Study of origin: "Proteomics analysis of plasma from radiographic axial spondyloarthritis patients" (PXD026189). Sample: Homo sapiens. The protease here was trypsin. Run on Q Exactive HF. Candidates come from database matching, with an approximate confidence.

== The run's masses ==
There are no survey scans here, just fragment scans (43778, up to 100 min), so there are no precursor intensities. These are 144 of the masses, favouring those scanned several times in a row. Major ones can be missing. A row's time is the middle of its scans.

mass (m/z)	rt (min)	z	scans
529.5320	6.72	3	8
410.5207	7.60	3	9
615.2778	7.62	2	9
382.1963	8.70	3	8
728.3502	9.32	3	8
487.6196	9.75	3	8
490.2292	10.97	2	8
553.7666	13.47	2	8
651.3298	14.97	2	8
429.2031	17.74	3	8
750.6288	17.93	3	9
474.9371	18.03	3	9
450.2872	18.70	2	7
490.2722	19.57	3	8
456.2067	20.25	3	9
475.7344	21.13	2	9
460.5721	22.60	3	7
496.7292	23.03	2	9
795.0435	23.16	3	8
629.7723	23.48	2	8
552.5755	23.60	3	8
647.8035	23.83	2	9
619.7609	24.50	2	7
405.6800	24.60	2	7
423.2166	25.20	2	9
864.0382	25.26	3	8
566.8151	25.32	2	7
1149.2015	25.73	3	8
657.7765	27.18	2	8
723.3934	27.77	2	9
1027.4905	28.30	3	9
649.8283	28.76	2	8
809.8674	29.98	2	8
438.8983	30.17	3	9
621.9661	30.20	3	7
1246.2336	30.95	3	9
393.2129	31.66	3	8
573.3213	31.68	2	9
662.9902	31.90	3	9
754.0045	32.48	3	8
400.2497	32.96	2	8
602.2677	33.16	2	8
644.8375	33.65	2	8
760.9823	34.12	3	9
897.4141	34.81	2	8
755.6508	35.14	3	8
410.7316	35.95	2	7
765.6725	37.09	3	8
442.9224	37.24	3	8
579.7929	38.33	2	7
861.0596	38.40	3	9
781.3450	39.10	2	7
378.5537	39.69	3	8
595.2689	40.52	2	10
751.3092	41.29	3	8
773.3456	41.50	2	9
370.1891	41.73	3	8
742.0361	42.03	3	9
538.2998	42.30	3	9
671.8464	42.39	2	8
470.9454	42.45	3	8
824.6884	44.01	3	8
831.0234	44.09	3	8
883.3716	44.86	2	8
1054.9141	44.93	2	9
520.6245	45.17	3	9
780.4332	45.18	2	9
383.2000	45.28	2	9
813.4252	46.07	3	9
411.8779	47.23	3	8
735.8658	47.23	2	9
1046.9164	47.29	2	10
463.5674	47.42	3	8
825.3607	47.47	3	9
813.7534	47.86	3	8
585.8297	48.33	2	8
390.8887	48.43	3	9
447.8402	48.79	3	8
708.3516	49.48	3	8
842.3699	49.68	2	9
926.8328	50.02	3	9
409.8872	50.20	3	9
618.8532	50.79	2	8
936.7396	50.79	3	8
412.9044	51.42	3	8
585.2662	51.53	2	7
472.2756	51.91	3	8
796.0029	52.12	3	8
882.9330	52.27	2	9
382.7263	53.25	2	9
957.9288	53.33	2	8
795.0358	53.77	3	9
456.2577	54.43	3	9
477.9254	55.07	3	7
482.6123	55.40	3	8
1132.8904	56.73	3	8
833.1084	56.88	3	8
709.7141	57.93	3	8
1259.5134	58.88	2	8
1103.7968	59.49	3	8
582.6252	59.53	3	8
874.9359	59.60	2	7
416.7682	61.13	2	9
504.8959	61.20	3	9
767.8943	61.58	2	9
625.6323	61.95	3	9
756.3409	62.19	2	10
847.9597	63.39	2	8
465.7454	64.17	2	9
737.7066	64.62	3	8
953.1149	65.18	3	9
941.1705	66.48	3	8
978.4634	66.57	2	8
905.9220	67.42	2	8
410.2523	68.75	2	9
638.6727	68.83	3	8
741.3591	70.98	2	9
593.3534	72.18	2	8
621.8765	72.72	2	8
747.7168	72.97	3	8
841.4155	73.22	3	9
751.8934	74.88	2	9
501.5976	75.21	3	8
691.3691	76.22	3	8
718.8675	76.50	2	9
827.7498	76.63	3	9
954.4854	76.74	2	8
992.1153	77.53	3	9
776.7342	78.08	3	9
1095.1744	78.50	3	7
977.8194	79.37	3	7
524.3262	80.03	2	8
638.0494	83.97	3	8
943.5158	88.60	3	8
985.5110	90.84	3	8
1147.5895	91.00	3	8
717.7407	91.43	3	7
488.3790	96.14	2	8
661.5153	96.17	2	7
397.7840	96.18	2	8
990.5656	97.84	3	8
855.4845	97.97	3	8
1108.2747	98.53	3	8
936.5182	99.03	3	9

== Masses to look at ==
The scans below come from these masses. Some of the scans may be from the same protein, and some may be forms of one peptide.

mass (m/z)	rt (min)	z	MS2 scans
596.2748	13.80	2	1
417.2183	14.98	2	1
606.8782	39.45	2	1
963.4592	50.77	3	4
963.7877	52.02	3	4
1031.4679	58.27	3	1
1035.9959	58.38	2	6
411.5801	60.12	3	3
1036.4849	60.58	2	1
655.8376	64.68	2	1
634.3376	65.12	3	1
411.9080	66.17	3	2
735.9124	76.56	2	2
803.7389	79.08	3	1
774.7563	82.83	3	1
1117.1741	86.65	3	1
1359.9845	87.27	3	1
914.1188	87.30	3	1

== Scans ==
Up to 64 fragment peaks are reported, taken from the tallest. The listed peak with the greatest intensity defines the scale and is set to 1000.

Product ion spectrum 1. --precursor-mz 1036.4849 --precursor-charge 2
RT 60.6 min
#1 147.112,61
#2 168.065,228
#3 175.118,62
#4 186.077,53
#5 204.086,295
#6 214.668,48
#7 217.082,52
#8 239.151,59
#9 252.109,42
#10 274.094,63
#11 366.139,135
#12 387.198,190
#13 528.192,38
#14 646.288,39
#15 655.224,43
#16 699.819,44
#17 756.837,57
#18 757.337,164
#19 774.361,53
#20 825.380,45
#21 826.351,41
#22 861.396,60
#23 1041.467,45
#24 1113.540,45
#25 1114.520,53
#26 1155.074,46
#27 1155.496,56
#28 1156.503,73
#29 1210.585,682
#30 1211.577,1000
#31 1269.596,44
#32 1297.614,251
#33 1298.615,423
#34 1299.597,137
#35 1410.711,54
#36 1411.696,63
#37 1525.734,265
Fragment annotation: 175.118 -> y1+; 387.198 -> y3+; 646.288 -> y5+; 1114.520 -> y9+; 1211.577 -> y10+; 1298.615 -> y11+; 1411.696 -> y12+; 1525.734 -> y13+; 217.082 -> b2+; 774.361 -> b8+; 861.396 -> b9+; 1297.614 -> b13+; 757.337 -> b8-NH3+
ID: SEGSSVNLSPPLEQ[+0.9840]C[+57.0215]VPDR - moderate / SEGSSVN[+0.9840]LSPPLEQC[+57.0215]VPDR - very low
Same sequence; the site is what is uncertain.

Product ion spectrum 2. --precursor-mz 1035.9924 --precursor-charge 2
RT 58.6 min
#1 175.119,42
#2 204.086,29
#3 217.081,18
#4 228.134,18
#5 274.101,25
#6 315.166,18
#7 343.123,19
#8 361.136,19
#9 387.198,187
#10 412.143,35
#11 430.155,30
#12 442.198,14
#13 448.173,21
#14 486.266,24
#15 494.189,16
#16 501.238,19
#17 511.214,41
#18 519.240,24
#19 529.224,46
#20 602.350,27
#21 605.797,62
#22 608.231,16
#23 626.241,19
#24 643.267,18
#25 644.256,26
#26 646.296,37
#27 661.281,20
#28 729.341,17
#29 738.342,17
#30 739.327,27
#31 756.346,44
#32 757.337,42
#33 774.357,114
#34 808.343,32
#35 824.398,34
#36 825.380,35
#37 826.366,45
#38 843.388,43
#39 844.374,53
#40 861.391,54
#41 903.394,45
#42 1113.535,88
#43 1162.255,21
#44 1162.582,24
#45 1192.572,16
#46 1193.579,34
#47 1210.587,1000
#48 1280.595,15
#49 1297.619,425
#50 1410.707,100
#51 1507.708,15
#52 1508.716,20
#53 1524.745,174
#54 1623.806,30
Fragment annotation: 175.119 -> y1+; 387.198 -> y3+; 486.266 -> y4+; 646.296 -> y5+; 903.394 -> y7+; 1113.535 -> y9+; 1210.587 -> y10+; 605.797 -> y10++; 1410.707 -> y12+; 1524.745 -> y13+; 1623.806 -> y14+; 217.081 -> b2+; 274.101 -> b3+; 361.136 -> b4+; 448.173 -> b5+; 661.281 -> b7+; 774.357 -> b8+; 861.391 -> b9+; 1297.619 -> b13+; 1192.572 -> y10-H2O+; 1193.579 -> y10-NH3+; 1507.708 -> y13-NH3+; 343.123 -> b4-H2O+; 430.155 -> b5-H2O+; 529.224 -> b6-H2O+; 643.267 -> b7-H2O+; 644.256 -> b7-NH3+; 756.346 -> b8-H2O+; 757.337 -> b8-NH3+; 843.388 -> b9-H2O+; 844.374 -> b9-NH3+; 1280.595 -> b13-NH3+; 228.134 -> int. NL; 315.166 -> int. NLS; 1508.716 -> y13-NH3+ iso1
ID: SEGSSVNLSPPLEQC[+57.0215]VPDR - very high

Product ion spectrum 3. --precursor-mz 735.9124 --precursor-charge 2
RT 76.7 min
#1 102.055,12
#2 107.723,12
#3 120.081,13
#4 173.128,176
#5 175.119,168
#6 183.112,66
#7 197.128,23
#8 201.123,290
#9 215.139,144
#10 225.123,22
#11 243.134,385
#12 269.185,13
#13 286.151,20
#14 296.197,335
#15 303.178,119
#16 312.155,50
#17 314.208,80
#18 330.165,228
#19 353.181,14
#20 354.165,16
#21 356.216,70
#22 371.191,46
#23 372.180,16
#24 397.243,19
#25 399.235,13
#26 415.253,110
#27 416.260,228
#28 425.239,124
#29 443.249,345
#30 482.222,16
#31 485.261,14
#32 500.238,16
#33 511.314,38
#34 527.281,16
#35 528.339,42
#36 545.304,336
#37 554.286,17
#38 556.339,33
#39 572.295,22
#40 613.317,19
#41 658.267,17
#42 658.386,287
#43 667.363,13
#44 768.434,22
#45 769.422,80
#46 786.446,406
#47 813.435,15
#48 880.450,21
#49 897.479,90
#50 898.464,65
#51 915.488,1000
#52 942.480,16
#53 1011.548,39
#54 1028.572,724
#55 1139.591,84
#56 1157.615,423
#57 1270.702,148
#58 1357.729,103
Fragment annotation: 175.119 -> y1+; 303.178 -> y2+; 416.260 -> y3+; 545.304 -> y4+; 658.386 -> y5+; 786.446 -> y6+; 915.488 -> y7+; 1028.572 -> y8+; 1157.615 -> y9+; 1270.702 -> y10+; 1357.729 -> y11+; 201.123 -> b2+; 314.208 -> b3+; 443.249 -> b4+; 556.339 -> b5+; 813.435 -> b7+; 286.151 -> y2-NH3+; 399.235 -> y3-NH3+; 768.434 -> y6-H2O+; 769.422 -> y6-NH3+; 897.479 -> y7-H2O+; 898.464 -> y7-NH3+; 1011.548 -> y8-NH3+; 183.112 -> b2-H2O+; 296.197 -> b3-H2O+; 425.239 -> b4-H2O+; 667.363 -> b6-H2O+; 173.128 -> a2+; 415.253 -> a4+; 528.339 -> a5+; 215.139 -> int. LE-CO; 225.123 -> int. LE-H2O; 243.134 -> int. LE; 312.155 -> int. SLE-H2O; 330.165 -> int. SLE; 353.181 -> int. IEQ-H2O; 356.216 -> int. LEI; 371.191 -> int. IEQ; 485.261 -> int. LEIE; 500.238 -> int. EIEQ; 102.055 -> E immonium
ID: LSLEIEQLELQR - very high

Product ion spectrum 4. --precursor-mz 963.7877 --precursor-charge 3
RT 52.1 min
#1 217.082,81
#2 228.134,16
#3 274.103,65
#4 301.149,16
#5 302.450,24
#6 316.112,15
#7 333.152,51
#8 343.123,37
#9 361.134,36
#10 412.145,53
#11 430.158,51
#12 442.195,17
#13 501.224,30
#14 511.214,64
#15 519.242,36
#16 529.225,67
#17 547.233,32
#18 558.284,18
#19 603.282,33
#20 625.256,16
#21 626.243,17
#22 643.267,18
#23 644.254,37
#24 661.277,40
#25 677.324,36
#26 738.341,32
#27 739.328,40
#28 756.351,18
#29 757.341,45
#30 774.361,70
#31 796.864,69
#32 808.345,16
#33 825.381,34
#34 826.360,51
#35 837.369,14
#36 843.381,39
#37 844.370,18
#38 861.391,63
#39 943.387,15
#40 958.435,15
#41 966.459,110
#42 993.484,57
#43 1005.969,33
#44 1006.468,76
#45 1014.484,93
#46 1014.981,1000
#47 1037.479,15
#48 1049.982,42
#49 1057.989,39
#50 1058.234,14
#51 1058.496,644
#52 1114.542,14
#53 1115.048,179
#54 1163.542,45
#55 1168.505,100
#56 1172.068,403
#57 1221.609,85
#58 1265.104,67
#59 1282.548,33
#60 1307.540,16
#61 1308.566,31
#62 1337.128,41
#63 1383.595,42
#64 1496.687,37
Fragment annotation: 837.369 -> y7+; 993.484 -> y8+; 603.282 -> y10++; 796.864 -> y13++; 966.459 -> y16++; 1014.981 -> y17++; 1058.496 -> y18++; 1115.048 -> y19++; 1172.068 -> y20++; 1221.609 -> y21++; 1265.104 -> y22++; 1337.128 -> y24++; 217.082 -> b2+; 274.103 -> b3+; 361.134 -> b4+; 547.233 -> b6+; 661.277 -> b7+; 774.361 -> b8+; 861.391 -> b9+; 958.435 -> b10+; 1005.969 -> y17-H2O++; 1006.468 -> y17-NH3++; 1049.982 -> y18-NH3++; 1163.542 -> y20-NH3++; 343.123 -> b4-H2O+; 430.158 -> b5-H2O+; 529.225 -> b6-H2O+; 643.267 -> b7-H2O+; 644.254 -> b7-NH3+; 756.351 -> b8-H2O+; 757.341 -> b8-NH3+; 843.381 -> b9-H2O+; 844.370 -> b9-NH3+; 1037.479 -> b11-H2O+; 519.242 -> a6+; 228.134 -> int. NL; 301.149 -> int. SVN
ID: SEGSSVNLSPPLEQC[+57.0215]VPDRGQ[+0.9840]QYQGR - very low / SEGSSVNLSPPLEQC[+57.0215]VPDRGQQYQ[+0.9840]GR - very low / SEGSSVNLSPPLEQC[+57.0215]VPDRGQQ[+0.9840]YQGR - very low
Same sequence; the site is what is uncertain.

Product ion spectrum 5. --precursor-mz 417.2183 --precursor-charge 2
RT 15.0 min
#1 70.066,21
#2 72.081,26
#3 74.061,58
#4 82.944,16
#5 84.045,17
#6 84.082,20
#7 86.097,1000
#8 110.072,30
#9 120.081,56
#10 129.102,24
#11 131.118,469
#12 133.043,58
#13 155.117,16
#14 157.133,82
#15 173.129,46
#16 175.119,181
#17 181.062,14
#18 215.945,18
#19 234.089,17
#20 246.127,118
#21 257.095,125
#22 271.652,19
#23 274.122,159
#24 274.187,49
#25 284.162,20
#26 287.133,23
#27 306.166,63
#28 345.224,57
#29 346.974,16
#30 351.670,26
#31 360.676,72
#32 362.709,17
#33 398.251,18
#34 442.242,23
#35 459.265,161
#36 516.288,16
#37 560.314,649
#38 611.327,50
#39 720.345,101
Fragment annotation: 175.119 -> y1+; 274.187 -> y2+; 345.224 -> y3+; 459.265 -> y4+; 560.314 -> y5+; 720.345 -> y6+; 360.676 -> y6++; 274.122 -> b2+; 442.242 -> y4-NH3+; 271.652 -> y5-H2O++; 351.670 -> y6-H2O++; 246.127 -> a2+; 287.133 -> int. TNA; 72.081 -> V immonium; 74.061 -> T immonium; 86.097 -> L/I immonium; 133.043 -> C(cam) immonium
ID: LC[+57.0215]TNAVR - very high

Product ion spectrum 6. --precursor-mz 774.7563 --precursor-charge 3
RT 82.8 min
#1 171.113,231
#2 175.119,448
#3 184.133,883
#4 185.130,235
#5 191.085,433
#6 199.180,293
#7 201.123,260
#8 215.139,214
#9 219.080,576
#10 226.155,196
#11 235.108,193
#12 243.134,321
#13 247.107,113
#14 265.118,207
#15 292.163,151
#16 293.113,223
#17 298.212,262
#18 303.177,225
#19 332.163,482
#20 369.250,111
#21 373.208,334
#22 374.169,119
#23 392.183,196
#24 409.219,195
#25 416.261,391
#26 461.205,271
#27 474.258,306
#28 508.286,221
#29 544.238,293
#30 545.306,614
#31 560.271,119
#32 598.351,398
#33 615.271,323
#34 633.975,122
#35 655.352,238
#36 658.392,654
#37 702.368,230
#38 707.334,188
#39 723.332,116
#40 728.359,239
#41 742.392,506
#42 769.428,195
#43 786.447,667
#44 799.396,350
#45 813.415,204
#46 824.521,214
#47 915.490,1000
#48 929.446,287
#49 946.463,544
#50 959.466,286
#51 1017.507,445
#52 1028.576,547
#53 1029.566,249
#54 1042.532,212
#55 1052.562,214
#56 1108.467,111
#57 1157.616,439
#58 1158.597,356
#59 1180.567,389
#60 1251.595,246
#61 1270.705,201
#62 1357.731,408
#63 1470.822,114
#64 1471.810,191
Fragment annotation: 175.119 -> y1+; 303.177 -> y2+; 416.261 -> y3+; 545.306 -> y4+; 658.392 -> y5+; 786.447 -> y6+; 915.490 -> y7+; 1028.576 -> y8+; 1157.616 -> y9+; 1270.705 -> y10+; 1357.731 -> y11+; 1470.822 -> y12+; 219.080 -> b2+; 332.163 -> b3+; 461.205 -> b4+; 560.271 -> b5+; 723.332 -> b6+; 769.428 -> y6-NH3+; 1471.810 -> b13-CH4SO+; 191.085 -> a2+; 185.130 -> int. AL; 201.123 -> int. LS; 215.139 -> int. LE-CO; 243.134 -> int. LE; 292.163 -> int. YK; 374.169 -> int. EVY-H2O; 392.183 -> int. EVY
ID: M[+15.9949]ALEVYKLSLEIEQLELQR via the M+1 peak - very high

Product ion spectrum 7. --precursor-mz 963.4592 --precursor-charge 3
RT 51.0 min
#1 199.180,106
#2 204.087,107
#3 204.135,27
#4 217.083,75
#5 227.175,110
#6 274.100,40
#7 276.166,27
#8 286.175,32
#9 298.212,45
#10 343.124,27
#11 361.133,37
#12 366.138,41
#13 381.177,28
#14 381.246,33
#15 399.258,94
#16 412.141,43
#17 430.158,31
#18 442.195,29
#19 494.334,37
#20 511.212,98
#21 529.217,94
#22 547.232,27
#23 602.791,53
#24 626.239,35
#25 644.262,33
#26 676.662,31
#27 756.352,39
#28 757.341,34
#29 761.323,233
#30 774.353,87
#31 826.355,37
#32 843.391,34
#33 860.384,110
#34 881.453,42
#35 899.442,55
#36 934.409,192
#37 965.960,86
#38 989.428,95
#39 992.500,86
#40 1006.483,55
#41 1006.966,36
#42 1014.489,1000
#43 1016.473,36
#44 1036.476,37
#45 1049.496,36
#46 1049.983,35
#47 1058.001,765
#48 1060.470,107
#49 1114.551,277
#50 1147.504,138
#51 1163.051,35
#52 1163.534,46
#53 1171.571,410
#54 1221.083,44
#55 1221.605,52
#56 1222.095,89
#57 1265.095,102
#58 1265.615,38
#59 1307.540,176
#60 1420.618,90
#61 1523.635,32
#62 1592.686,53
Relative to scan 2, the neutral mass is about 817.39 Da heavier. Recurring here: that scan's b2+, b3+, b4+ and b8+. Shifted by that mass, divided by the ion's charge: that scan's y1+ to 992.500 (y8+ here), y10++ to 1014.489 (y17++ here).
Fragment annotation: 992.500 -> y8+; 602.791 -> y10++; 965.960 -> y16++; 1014.489 -> y17++; 1058.001 -> y18++; 1114.551 -> y19++; 1171.571 -> y20++; 1221.083 -> y21++; 217.083 -> b2+; 274.100 -> b3+; 361.133 -> b4+; 547.232 -> b6+; 774.353 -> b8+; 1265.095 -> b23++; 1049.496 -> y18-NH3++; 1163.051 -> y20-NH3++; 343.124 -> b4-H2O+; 430.158 -> b5-H2O+; 529.217 -> b6-H2O+; 644.262 -> b7-NH3+; 756.352 -> b8-H2O+; 757.341 -> b8-NH3+; 843.391 -> b9-H2O+
ID: SEGSSVNLSPPLEQC[+57.0215]VPDRGQQYQGR - high

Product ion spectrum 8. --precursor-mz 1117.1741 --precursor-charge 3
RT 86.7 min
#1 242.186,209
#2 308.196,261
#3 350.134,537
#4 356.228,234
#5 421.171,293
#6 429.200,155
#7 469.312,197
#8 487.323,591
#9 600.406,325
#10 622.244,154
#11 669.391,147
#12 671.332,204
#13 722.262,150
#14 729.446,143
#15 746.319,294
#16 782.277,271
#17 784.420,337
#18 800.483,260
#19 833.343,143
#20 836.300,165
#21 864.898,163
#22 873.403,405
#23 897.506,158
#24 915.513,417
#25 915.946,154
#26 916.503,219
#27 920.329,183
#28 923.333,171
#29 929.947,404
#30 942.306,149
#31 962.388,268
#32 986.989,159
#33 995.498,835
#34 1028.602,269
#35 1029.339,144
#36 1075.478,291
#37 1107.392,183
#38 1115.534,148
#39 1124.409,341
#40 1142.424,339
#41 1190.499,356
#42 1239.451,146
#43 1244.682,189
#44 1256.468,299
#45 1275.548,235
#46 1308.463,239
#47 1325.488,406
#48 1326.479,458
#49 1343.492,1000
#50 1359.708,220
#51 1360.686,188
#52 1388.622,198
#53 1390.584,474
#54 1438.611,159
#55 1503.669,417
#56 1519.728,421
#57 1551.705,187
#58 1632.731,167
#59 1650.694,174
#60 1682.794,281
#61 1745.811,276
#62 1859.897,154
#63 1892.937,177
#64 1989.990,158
Fragment annotation: 1190.499 -> y10+; 929.947 -> y15++
ID: NM[+15.9949]ESPLC[+57.0215]N[+0.9840]EALVDQLWKLMNSGTSHDWR via the M+1 peak - very low / N[+0.9840]M[+15.9949]ESPLC[+57.0215]NEALVDQLWKLMNSGTSHDWR via the M+1 peak - very low / NM[+15.9949]ESPLC[+57.0215]NEALVDQLWKLMNSGTSHDWR via the M+2 peak - very low
The extra dalton could be deamidation or an isotope peak.

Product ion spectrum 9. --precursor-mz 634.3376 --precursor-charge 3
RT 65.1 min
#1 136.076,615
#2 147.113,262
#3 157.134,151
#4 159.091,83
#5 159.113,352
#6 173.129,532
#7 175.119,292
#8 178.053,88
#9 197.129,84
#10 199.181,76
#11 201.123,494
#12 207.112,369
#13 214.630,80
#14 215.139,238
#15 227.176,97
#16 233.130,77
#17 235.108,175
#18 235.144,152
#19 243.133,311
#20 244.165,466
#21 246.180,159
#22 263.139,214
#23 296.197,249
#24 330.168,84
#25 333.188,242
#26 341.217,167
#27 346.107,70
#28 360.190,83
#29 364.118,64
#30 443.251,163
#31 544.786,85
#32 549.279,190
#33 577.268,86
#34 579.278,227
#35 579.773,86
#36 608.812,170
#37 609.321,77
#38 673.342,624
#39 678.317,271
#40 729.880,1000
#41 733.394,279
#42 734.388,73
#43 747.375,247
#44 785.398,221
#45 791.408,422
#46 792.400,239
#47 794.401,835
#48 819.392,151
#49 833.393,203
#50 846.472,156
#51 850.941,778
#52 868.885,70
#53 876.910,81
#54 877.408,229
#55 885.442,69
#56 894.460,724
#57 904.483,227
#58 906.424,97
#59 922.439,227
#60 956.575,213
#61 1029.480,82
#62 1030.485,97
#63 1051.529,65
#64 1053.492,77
Compared with scan 3, the neutral mass is about 430.18 Da heavier. Shared peaks include scan 3's b2+, b4+ and y1+.
Fragment annotation: 175.119 -> y1+; 333.188 -> y3+; 544.786 -> y9++; 608.812 -> y10++; 673.342 -> y11++; 729.880 -> y12++; 794.401 -> y13++; 850.941 -> y14++; 894.460 -> y15++; 201.123 -> b2+; 443.251 -> b4+; 785.398 -> y13-H2O++; 296.197 -> b3-H2O+; 173.129 -> a2+; 215.139 -> int. LE-CO; 243.133 -> int. LE; 330.168 -> int. SLE
ID: LSLEIEQLELQ[+0.9840]RDSAR - high / LSLEIEQ[+0.9840]LELQRDSAR - very low
Same sequence; the site is what is uncertain.

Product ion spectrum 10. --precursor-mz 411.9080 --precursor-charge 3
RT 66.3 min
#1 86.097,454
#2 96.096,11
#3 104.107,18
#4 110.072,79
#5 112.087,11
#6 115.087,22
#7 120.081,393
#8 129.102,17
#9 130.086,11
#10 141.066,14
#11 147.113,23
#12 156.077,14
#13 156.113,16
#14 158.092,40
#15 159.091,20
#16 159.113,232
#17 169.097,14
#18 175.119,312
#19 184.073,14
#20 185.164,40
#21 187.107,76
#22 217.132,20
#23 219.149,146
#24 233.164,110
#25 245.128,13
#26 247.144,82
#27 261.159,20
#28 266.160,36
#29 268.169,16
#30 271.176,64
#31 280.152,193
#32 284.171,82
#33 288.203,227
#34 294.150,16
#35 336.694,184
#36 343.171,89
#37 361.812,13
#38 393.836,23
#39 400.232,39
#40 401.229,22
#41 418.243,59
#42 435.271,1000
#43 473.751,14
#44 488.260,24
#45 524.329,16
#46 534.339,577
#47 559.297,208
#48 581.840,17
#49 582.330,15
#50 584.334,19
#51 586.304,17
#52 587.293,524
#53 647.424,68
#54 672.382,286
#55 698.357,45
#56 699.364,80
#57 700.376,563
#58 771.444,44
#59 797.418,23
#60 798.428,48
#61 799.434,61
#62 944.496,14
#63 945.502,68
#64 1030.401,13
Fragment annotation: 175.119 -> y1+; 288.203 -> y2+; 435.271 -> y3+; 534.339 -> y4+; 647.424 -> y5+; 524.329 -> y8++; 581.840 -> y9++; 343.171 -> b3+; 587.293 -> b5+; 294.150 -> b5++; 700.376 -> b6+; 158.092 -> y1-NH3+; 271.176 -> y2-NH3+; 418.243 -> y3-NH3+; 559.297 -> a5+; 672.382 -> a6+; 217.132 -> int. PF-CO; 219.149 -> int. VF-CO; 233.164 -> int. FL-CO; 245.128 -> int. PF; 247.144 -> int. VF; 261.159 -> int. FL; 401.229 -> int. RPF; 86.097 -> L/I immonium; 112.087 -> R-NH3 immonium; 120.081 -> F immonium
ID: AN[+0.9840]RPFLVFIR - very high

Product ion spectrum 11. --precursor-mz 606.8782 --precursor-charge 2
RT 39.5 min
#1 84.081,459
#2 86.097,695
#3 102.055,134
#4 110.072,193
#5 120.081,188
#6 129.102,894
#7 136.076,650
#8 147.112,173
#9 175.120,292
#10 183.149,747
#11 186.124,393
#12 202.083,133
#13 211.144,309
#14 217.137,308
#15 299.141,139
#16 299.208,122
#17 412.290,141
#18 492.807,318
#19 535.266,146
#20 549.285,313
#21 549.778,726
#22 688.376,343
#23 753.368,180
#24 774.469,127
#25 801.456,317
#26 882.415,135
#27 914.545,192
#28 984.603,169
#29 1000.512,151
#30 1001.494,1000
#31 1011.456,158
Fragment annotation: 147.112 -> y1+; 688.376 -> y6+; 801.456 -> y7+; 914.545 -> y8+; 186.124 -> b2+; 299.208 -> b3+; 412.290 -> b4+; 129.102 -> y1-H2O+; 84.081 -> K-NH3 immonium; 86.097 -> L/I immonium; 110.072 -> H immonium; 120.081 -> F immonium
ID: GKLLIGTVFHK - high

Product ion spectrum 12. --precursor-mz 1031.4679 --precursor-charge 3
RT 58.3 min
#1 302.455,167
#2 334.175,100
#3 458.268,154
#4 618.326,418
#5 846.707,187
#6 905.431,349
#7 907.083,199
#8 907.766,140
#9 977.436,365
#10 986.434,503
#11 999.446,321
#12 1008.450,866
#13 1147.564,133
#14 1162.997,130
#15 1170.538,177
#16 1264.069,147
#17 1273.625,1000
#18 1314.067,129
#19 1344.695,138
Fragment annotation: no ion series assigned
ID: unidentified

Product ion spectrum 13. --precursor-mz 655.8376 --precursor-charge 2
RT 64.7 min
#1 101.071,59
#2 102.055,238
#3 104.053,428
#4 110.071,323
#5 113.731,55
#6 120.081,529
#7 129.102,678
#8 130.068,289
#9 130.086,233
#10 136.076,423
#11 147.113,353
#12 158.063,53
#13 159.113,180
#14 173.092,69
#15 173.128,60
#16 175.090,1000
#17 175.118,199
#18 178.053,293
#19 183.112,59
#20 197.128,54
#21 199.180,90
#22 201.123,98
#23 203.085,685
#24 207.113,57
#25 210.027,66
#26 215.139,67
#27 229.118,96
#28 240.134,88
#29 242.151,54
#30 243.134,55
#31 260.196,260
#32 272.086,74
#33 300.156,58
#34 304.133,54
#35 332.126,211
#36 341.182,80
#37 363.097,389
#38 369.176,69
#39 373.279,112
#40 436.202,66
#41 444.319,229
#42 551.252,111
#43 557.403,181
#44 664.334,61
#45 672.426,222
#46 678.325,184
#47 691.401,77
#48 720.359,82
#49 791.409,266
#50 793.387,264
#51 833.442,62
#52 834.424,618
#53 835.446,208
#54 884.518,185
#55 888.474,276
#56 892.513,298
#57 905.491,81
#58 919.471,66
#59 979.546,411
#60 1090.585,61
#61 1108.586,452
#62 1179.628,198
Fragment annotation: 147.113 -> y1+; 260.196 -> y2+; 373.279 -> y3+; 444.319 -> y4+; 557.403 -> y5+; 672.426 -> y6+; 892.513 -> y8+; 979.546 -> y9+; 1108.586 -> y10+; 1179.628 -> y11+; 203.085 -> b2+; 332.126 -> b3+; 129.102 -> y1-H2O+; 130.086 -> y1-NH3+; 1090.585 -> y10-H2O+; 175.090 -> a2+; 304.133 -> a3+; 201.123 -> int. DI-CO; 229.118 -> int. DI; 300.156 -> int. DIA; 102.055 -> E immonium; 104.053 -> M immonium; 136.076 -> Y immonium
ID: MAESGYDIALLK - very high

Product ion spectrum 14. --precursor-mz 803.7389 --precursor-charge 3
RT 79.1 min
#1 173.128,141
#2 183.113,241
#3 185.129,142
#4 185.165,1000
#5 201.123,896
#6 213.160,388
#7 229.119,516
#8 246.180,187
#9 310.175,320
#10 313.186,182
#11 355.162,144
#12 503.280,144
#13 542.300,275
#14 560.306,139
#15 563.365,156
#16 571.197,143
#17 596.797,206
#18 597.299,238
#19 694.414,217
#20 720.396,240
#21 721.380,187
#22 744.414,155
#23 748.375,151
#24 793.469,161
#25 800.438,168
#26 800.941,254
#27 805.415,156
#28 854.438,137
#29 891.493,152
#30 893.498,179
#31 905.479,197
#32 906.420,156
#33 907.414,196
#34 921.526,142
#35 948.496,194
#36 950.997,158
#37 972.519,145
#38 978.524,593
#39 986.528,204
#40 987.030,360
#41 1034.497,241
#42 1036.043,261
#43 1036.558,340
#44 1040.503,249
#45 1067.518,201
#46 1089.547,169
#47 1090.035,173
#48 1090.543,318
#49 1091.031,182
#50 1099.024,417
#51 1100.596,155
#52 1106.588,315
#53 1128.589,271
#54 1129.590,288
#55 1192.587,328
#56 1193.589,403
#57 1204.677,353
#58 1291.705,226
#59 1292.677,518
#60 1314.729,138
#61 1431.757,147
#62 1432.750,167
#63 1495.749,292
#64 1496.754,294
Fragment annotation: 563.365 -> y4+; 694.414 -> y5+; 793.469 -> y6+; 921.526 -> y7+; 1204.677 -> y9+; 1291.705 -> y10+; 1495.749 -> y12+; 748.375 -> y12++; 1034.497 -> y18++; 1099.024 -> y19++; 213.160 -> b2+; 1431.757 -> y12-CH4SO+; 1090.035 -> y19-H2O++; 185.165 -> a2+; 1090.543 -> y19-H2O++ iso1; 1432.750 -> y12-CH4SO+ iso1; 1496.754 -> y12+ iso1
ID: IVEGSDAEIGM[+15.9949]SPWQVMLFRK - high

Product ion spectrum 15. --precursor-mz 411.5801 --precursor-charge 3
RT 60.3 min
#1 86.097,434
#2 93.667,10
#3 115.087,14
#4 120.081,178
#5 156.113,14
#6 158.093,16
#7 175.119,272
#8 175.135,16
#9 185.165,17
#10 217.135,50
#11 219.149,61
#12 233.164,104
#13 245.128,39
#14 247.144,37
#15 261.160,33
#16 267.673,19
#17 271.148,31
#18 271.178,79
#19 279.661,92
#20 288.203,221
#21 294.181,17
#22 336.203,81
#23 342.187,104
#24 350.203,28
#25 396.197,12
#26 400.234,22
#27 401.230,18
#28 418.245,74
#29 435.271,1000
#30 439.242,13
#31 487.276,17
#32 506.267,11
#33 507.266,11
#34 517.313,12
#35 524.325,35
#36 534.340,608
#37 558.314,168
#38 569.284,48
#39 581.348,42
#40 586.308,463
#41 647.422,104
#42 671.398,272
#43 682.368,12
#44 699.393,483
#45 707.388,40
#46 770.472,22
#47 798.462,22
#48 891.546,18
Against scan 10, the neutral mass is about 0.98 Da lighter. The peaks in common include that scan's y1+, y2+, y3+, y4+, y5+ and y8++. Shifted by that mass, divided by the ion's charge: scan 10's b3+ to 342.187, b5+ to 586.308, b6+ to 699.393, y9++ to 581.348.
Fragment annotation: 175.119 -> y1+; 288.203 -> y2+; 435.271 -> y3+; 534.340 -> y4+; 267.673 -> y4++; 647.422 -> y5+; 891.546 -> y7+; 524.325 -> y8++; 581.348 -> y9++; 342.187 -> b3+; 439.242 -> b4+; 586.308 -> b5+; 699.393 -> b6+; 350.203 -> b6++; 798.462 -> b7+; 271.178 -> y2-NH3+; 418.245 -> y3-NH3+; 517.313 -> y4-NH3+; 569.284 -> b5-NH3+; 682.368 -> b6-NH3+; 158.093 -> a2+; 558.314 -> a5+; 671.398 -> a6+; 217.135 -> int. PF-CO; 219.149 -> int. VF-CO; 233.164 -> int. FL-CO; 245.128 -> int. PF; 247.144 -> int. VF; 261.160 -> int. FL; 401.230 -> int. RPF; 86.097 -> L/I immonium; 120.081 -> F immonium
ID: ANRPFLVFIR - very high

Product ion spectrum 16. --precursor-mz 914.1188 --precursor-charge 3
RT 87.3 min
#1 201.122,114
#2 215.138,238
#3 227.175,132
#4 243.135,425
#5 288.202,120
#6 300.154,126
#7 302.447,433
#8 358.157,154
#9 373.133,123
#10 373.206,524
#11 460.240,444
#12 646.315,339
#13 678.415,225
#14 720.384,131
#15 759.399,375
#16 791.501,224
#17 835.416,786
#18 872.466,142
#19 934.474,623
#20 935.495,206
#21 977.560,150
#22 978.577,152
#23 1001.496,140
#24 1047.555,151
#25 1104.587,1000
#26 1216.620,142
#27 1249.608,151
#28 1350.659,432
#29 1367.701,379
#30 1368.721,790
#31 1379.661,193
Fragment annotation: 373.206 -> y3+; 460.240 -> y4+; 720.384 -> y6+; 835.416 -> y7+; 934.474 -> y8+; 1047.555 -> y9+; 1104.587 -> y10+; 1350.659 -> y12+; 243.135 -> b2+; 358.157 -> b3+; 872.466 -> b8-H2O+; 1001.496 -> b9-H2O+; 215.138 -> a2+; 201.122 -> int. SL
ID: IEDGFSLKEQ[+0.9840]LQDMGLVDLFSPEK via the M+1 peak - low / IEDGFSLKEQLQ[+0.9840]DMGLVDLFSPEK via the M+1 peak - low

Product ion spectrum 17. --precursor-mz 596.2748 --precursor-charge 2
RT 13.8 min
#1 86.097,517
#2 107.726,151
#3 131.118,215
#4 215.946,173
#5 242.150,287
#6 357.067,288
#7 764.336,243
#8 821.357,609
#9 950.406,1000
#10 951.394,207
Fragment annotation: 764.336 -> y7+; 821.357 -> y8+; 950.406 -> y9+; 242.150 -> b2+; 86.097 -> L/I immonium
ID: LQEGPTSC[+57.0215]SGR - high

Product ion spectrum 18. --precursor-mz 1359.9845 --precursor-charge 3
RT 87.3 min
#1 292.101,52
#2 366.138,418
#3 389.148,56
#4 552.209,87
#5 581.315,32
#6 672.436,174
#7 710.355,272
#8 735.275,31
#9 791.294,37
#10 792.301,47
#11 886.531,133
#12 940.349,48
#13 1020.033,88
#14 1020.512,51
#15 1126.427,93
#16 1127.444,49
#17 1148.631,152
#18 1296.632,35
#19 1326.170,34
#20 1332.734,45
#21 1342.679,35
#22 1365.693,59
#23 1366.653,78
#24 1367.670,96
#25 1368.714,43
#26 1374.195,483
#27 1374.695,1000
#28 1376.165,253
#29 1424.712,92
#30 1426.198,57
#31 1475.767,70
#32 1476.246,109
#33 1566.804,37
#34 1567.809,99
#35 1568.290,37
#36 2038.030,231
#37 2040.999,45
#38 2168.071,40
Fragment annotation: 1332.734 -> y11+; 1566.804 -> y13+; 2038.030 -> y17+; 1374.195 -> y23++; 1424.712 -> y24++; 1568.290 -> y26++; 940.349 -> b8+; 1126.427 -> b9+; 1365.693 -> y23-NH3++; 791.294 -> b7-H2O+; 389.148 -> int. C[+57.0215]LD; 552.209 -> int. YC[+57.0215]LD; 710.355 -> int. PPLC[+57.0215]LE; 792.301 -> b7-H2O+ iso1; 1374.695 -> y23++ iso1; 1567.809 -> y13+ iso1
ID: EAYC[+57.0215]LDGMWTTPPLC[+57.0215]LEPC[+57.0215]TLSFTEMEKNNLLLK via the M+3 peak - low

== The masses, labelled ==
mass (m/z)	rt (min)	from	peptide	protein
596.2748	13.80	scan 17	LQEGPTSC[+57.0215]SGR	CD163
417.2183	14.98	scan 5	LC[+57.0215]TNAVR	F11
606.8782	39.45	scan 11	GKLLIGTVFHK	PON1 (or a close relative)
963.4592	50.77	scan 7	SEGSSVNLSPPLEQC[+57.0215]VPDRGQQYQGR	F2
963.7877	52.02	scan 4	SEGSSVNLSPPLEQC[+57.0215]VPDRGQ[+0.9840]QYQGR (site uncertain)	F2
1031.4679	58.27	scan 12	unknown	-
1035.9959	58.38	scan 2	SEGSSVNLSPPLEQC[+57.0215]VPDR	F2
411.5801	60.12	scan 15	ANRPFLVFIR	SERPINC1
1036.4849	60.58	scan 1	SEGSSVNLSPPLEQ[+0.9840]C[+57.0215]VPDR (site uncertain)	F2
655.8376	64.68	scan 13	MAESGYDIALLK	F11
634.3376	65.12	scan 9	LSLEIEQLELQ[+0.9840]RDSAR (site uncertain)	C4BPA
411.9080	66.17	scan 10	AN[+0.9840]RPFLVFIR	SERPINC1
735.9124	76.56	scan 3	LSLEIEQLELQR	C4BPA
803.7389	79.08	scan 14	IVEGSDAEIGM[+15.9949]SPWQVMLFRK	F2
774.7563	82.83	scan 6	M[+15.9949]ALEVYKLSLEIEQLELQR via the M+1 peak	C4BPA
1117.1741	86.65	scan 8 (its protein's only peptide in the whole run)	NM[+15.9949]ESPLC[+57.0215]N[+0.9840]EALVDQLWKLMNSGTSHDWR via the M+1 peak (only a guess)	TAF2, if the peptide is right (rests on one peptide)
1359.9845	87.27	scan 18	EAYC[+57.0215]LDGMWTTPPLC[+57.0215]LEPC[+57.0215]TLSFTEMEKNNLLLK via the M+3 peak (uncertain)	F13B, if the peptide is right
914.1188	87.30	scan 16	IEDGFSLKEQ[+0.9840]LQDMGLVDLFSPEK via the M+1 peak (uncertain)	SERPINC1

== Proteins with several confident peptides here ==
- Scans 1, 2, 4, 7 and 14: 3 peptides of Prothrombin (F2, P00734). These scans cover residues 199-224 and 364-384 of its 622 residues.
- Scans 3, 6 and 9: 3 peptides of C4b-binding protein alpha chain (C4BPA, P04003). These scans cover residues 567-589 of its 597 residues.
- Scans 5 and 13: 2 peptides of Coagulation factor XI (F11, P03951). These scans cover residues 320-326 and 474-485 of its 625 residues.
- Scans 10, 15 and 16: 2 peptides of Antithrombin-III (SERPINC1, P01008). These scans cover residues 357-380 and 436-445 of its 464 residues.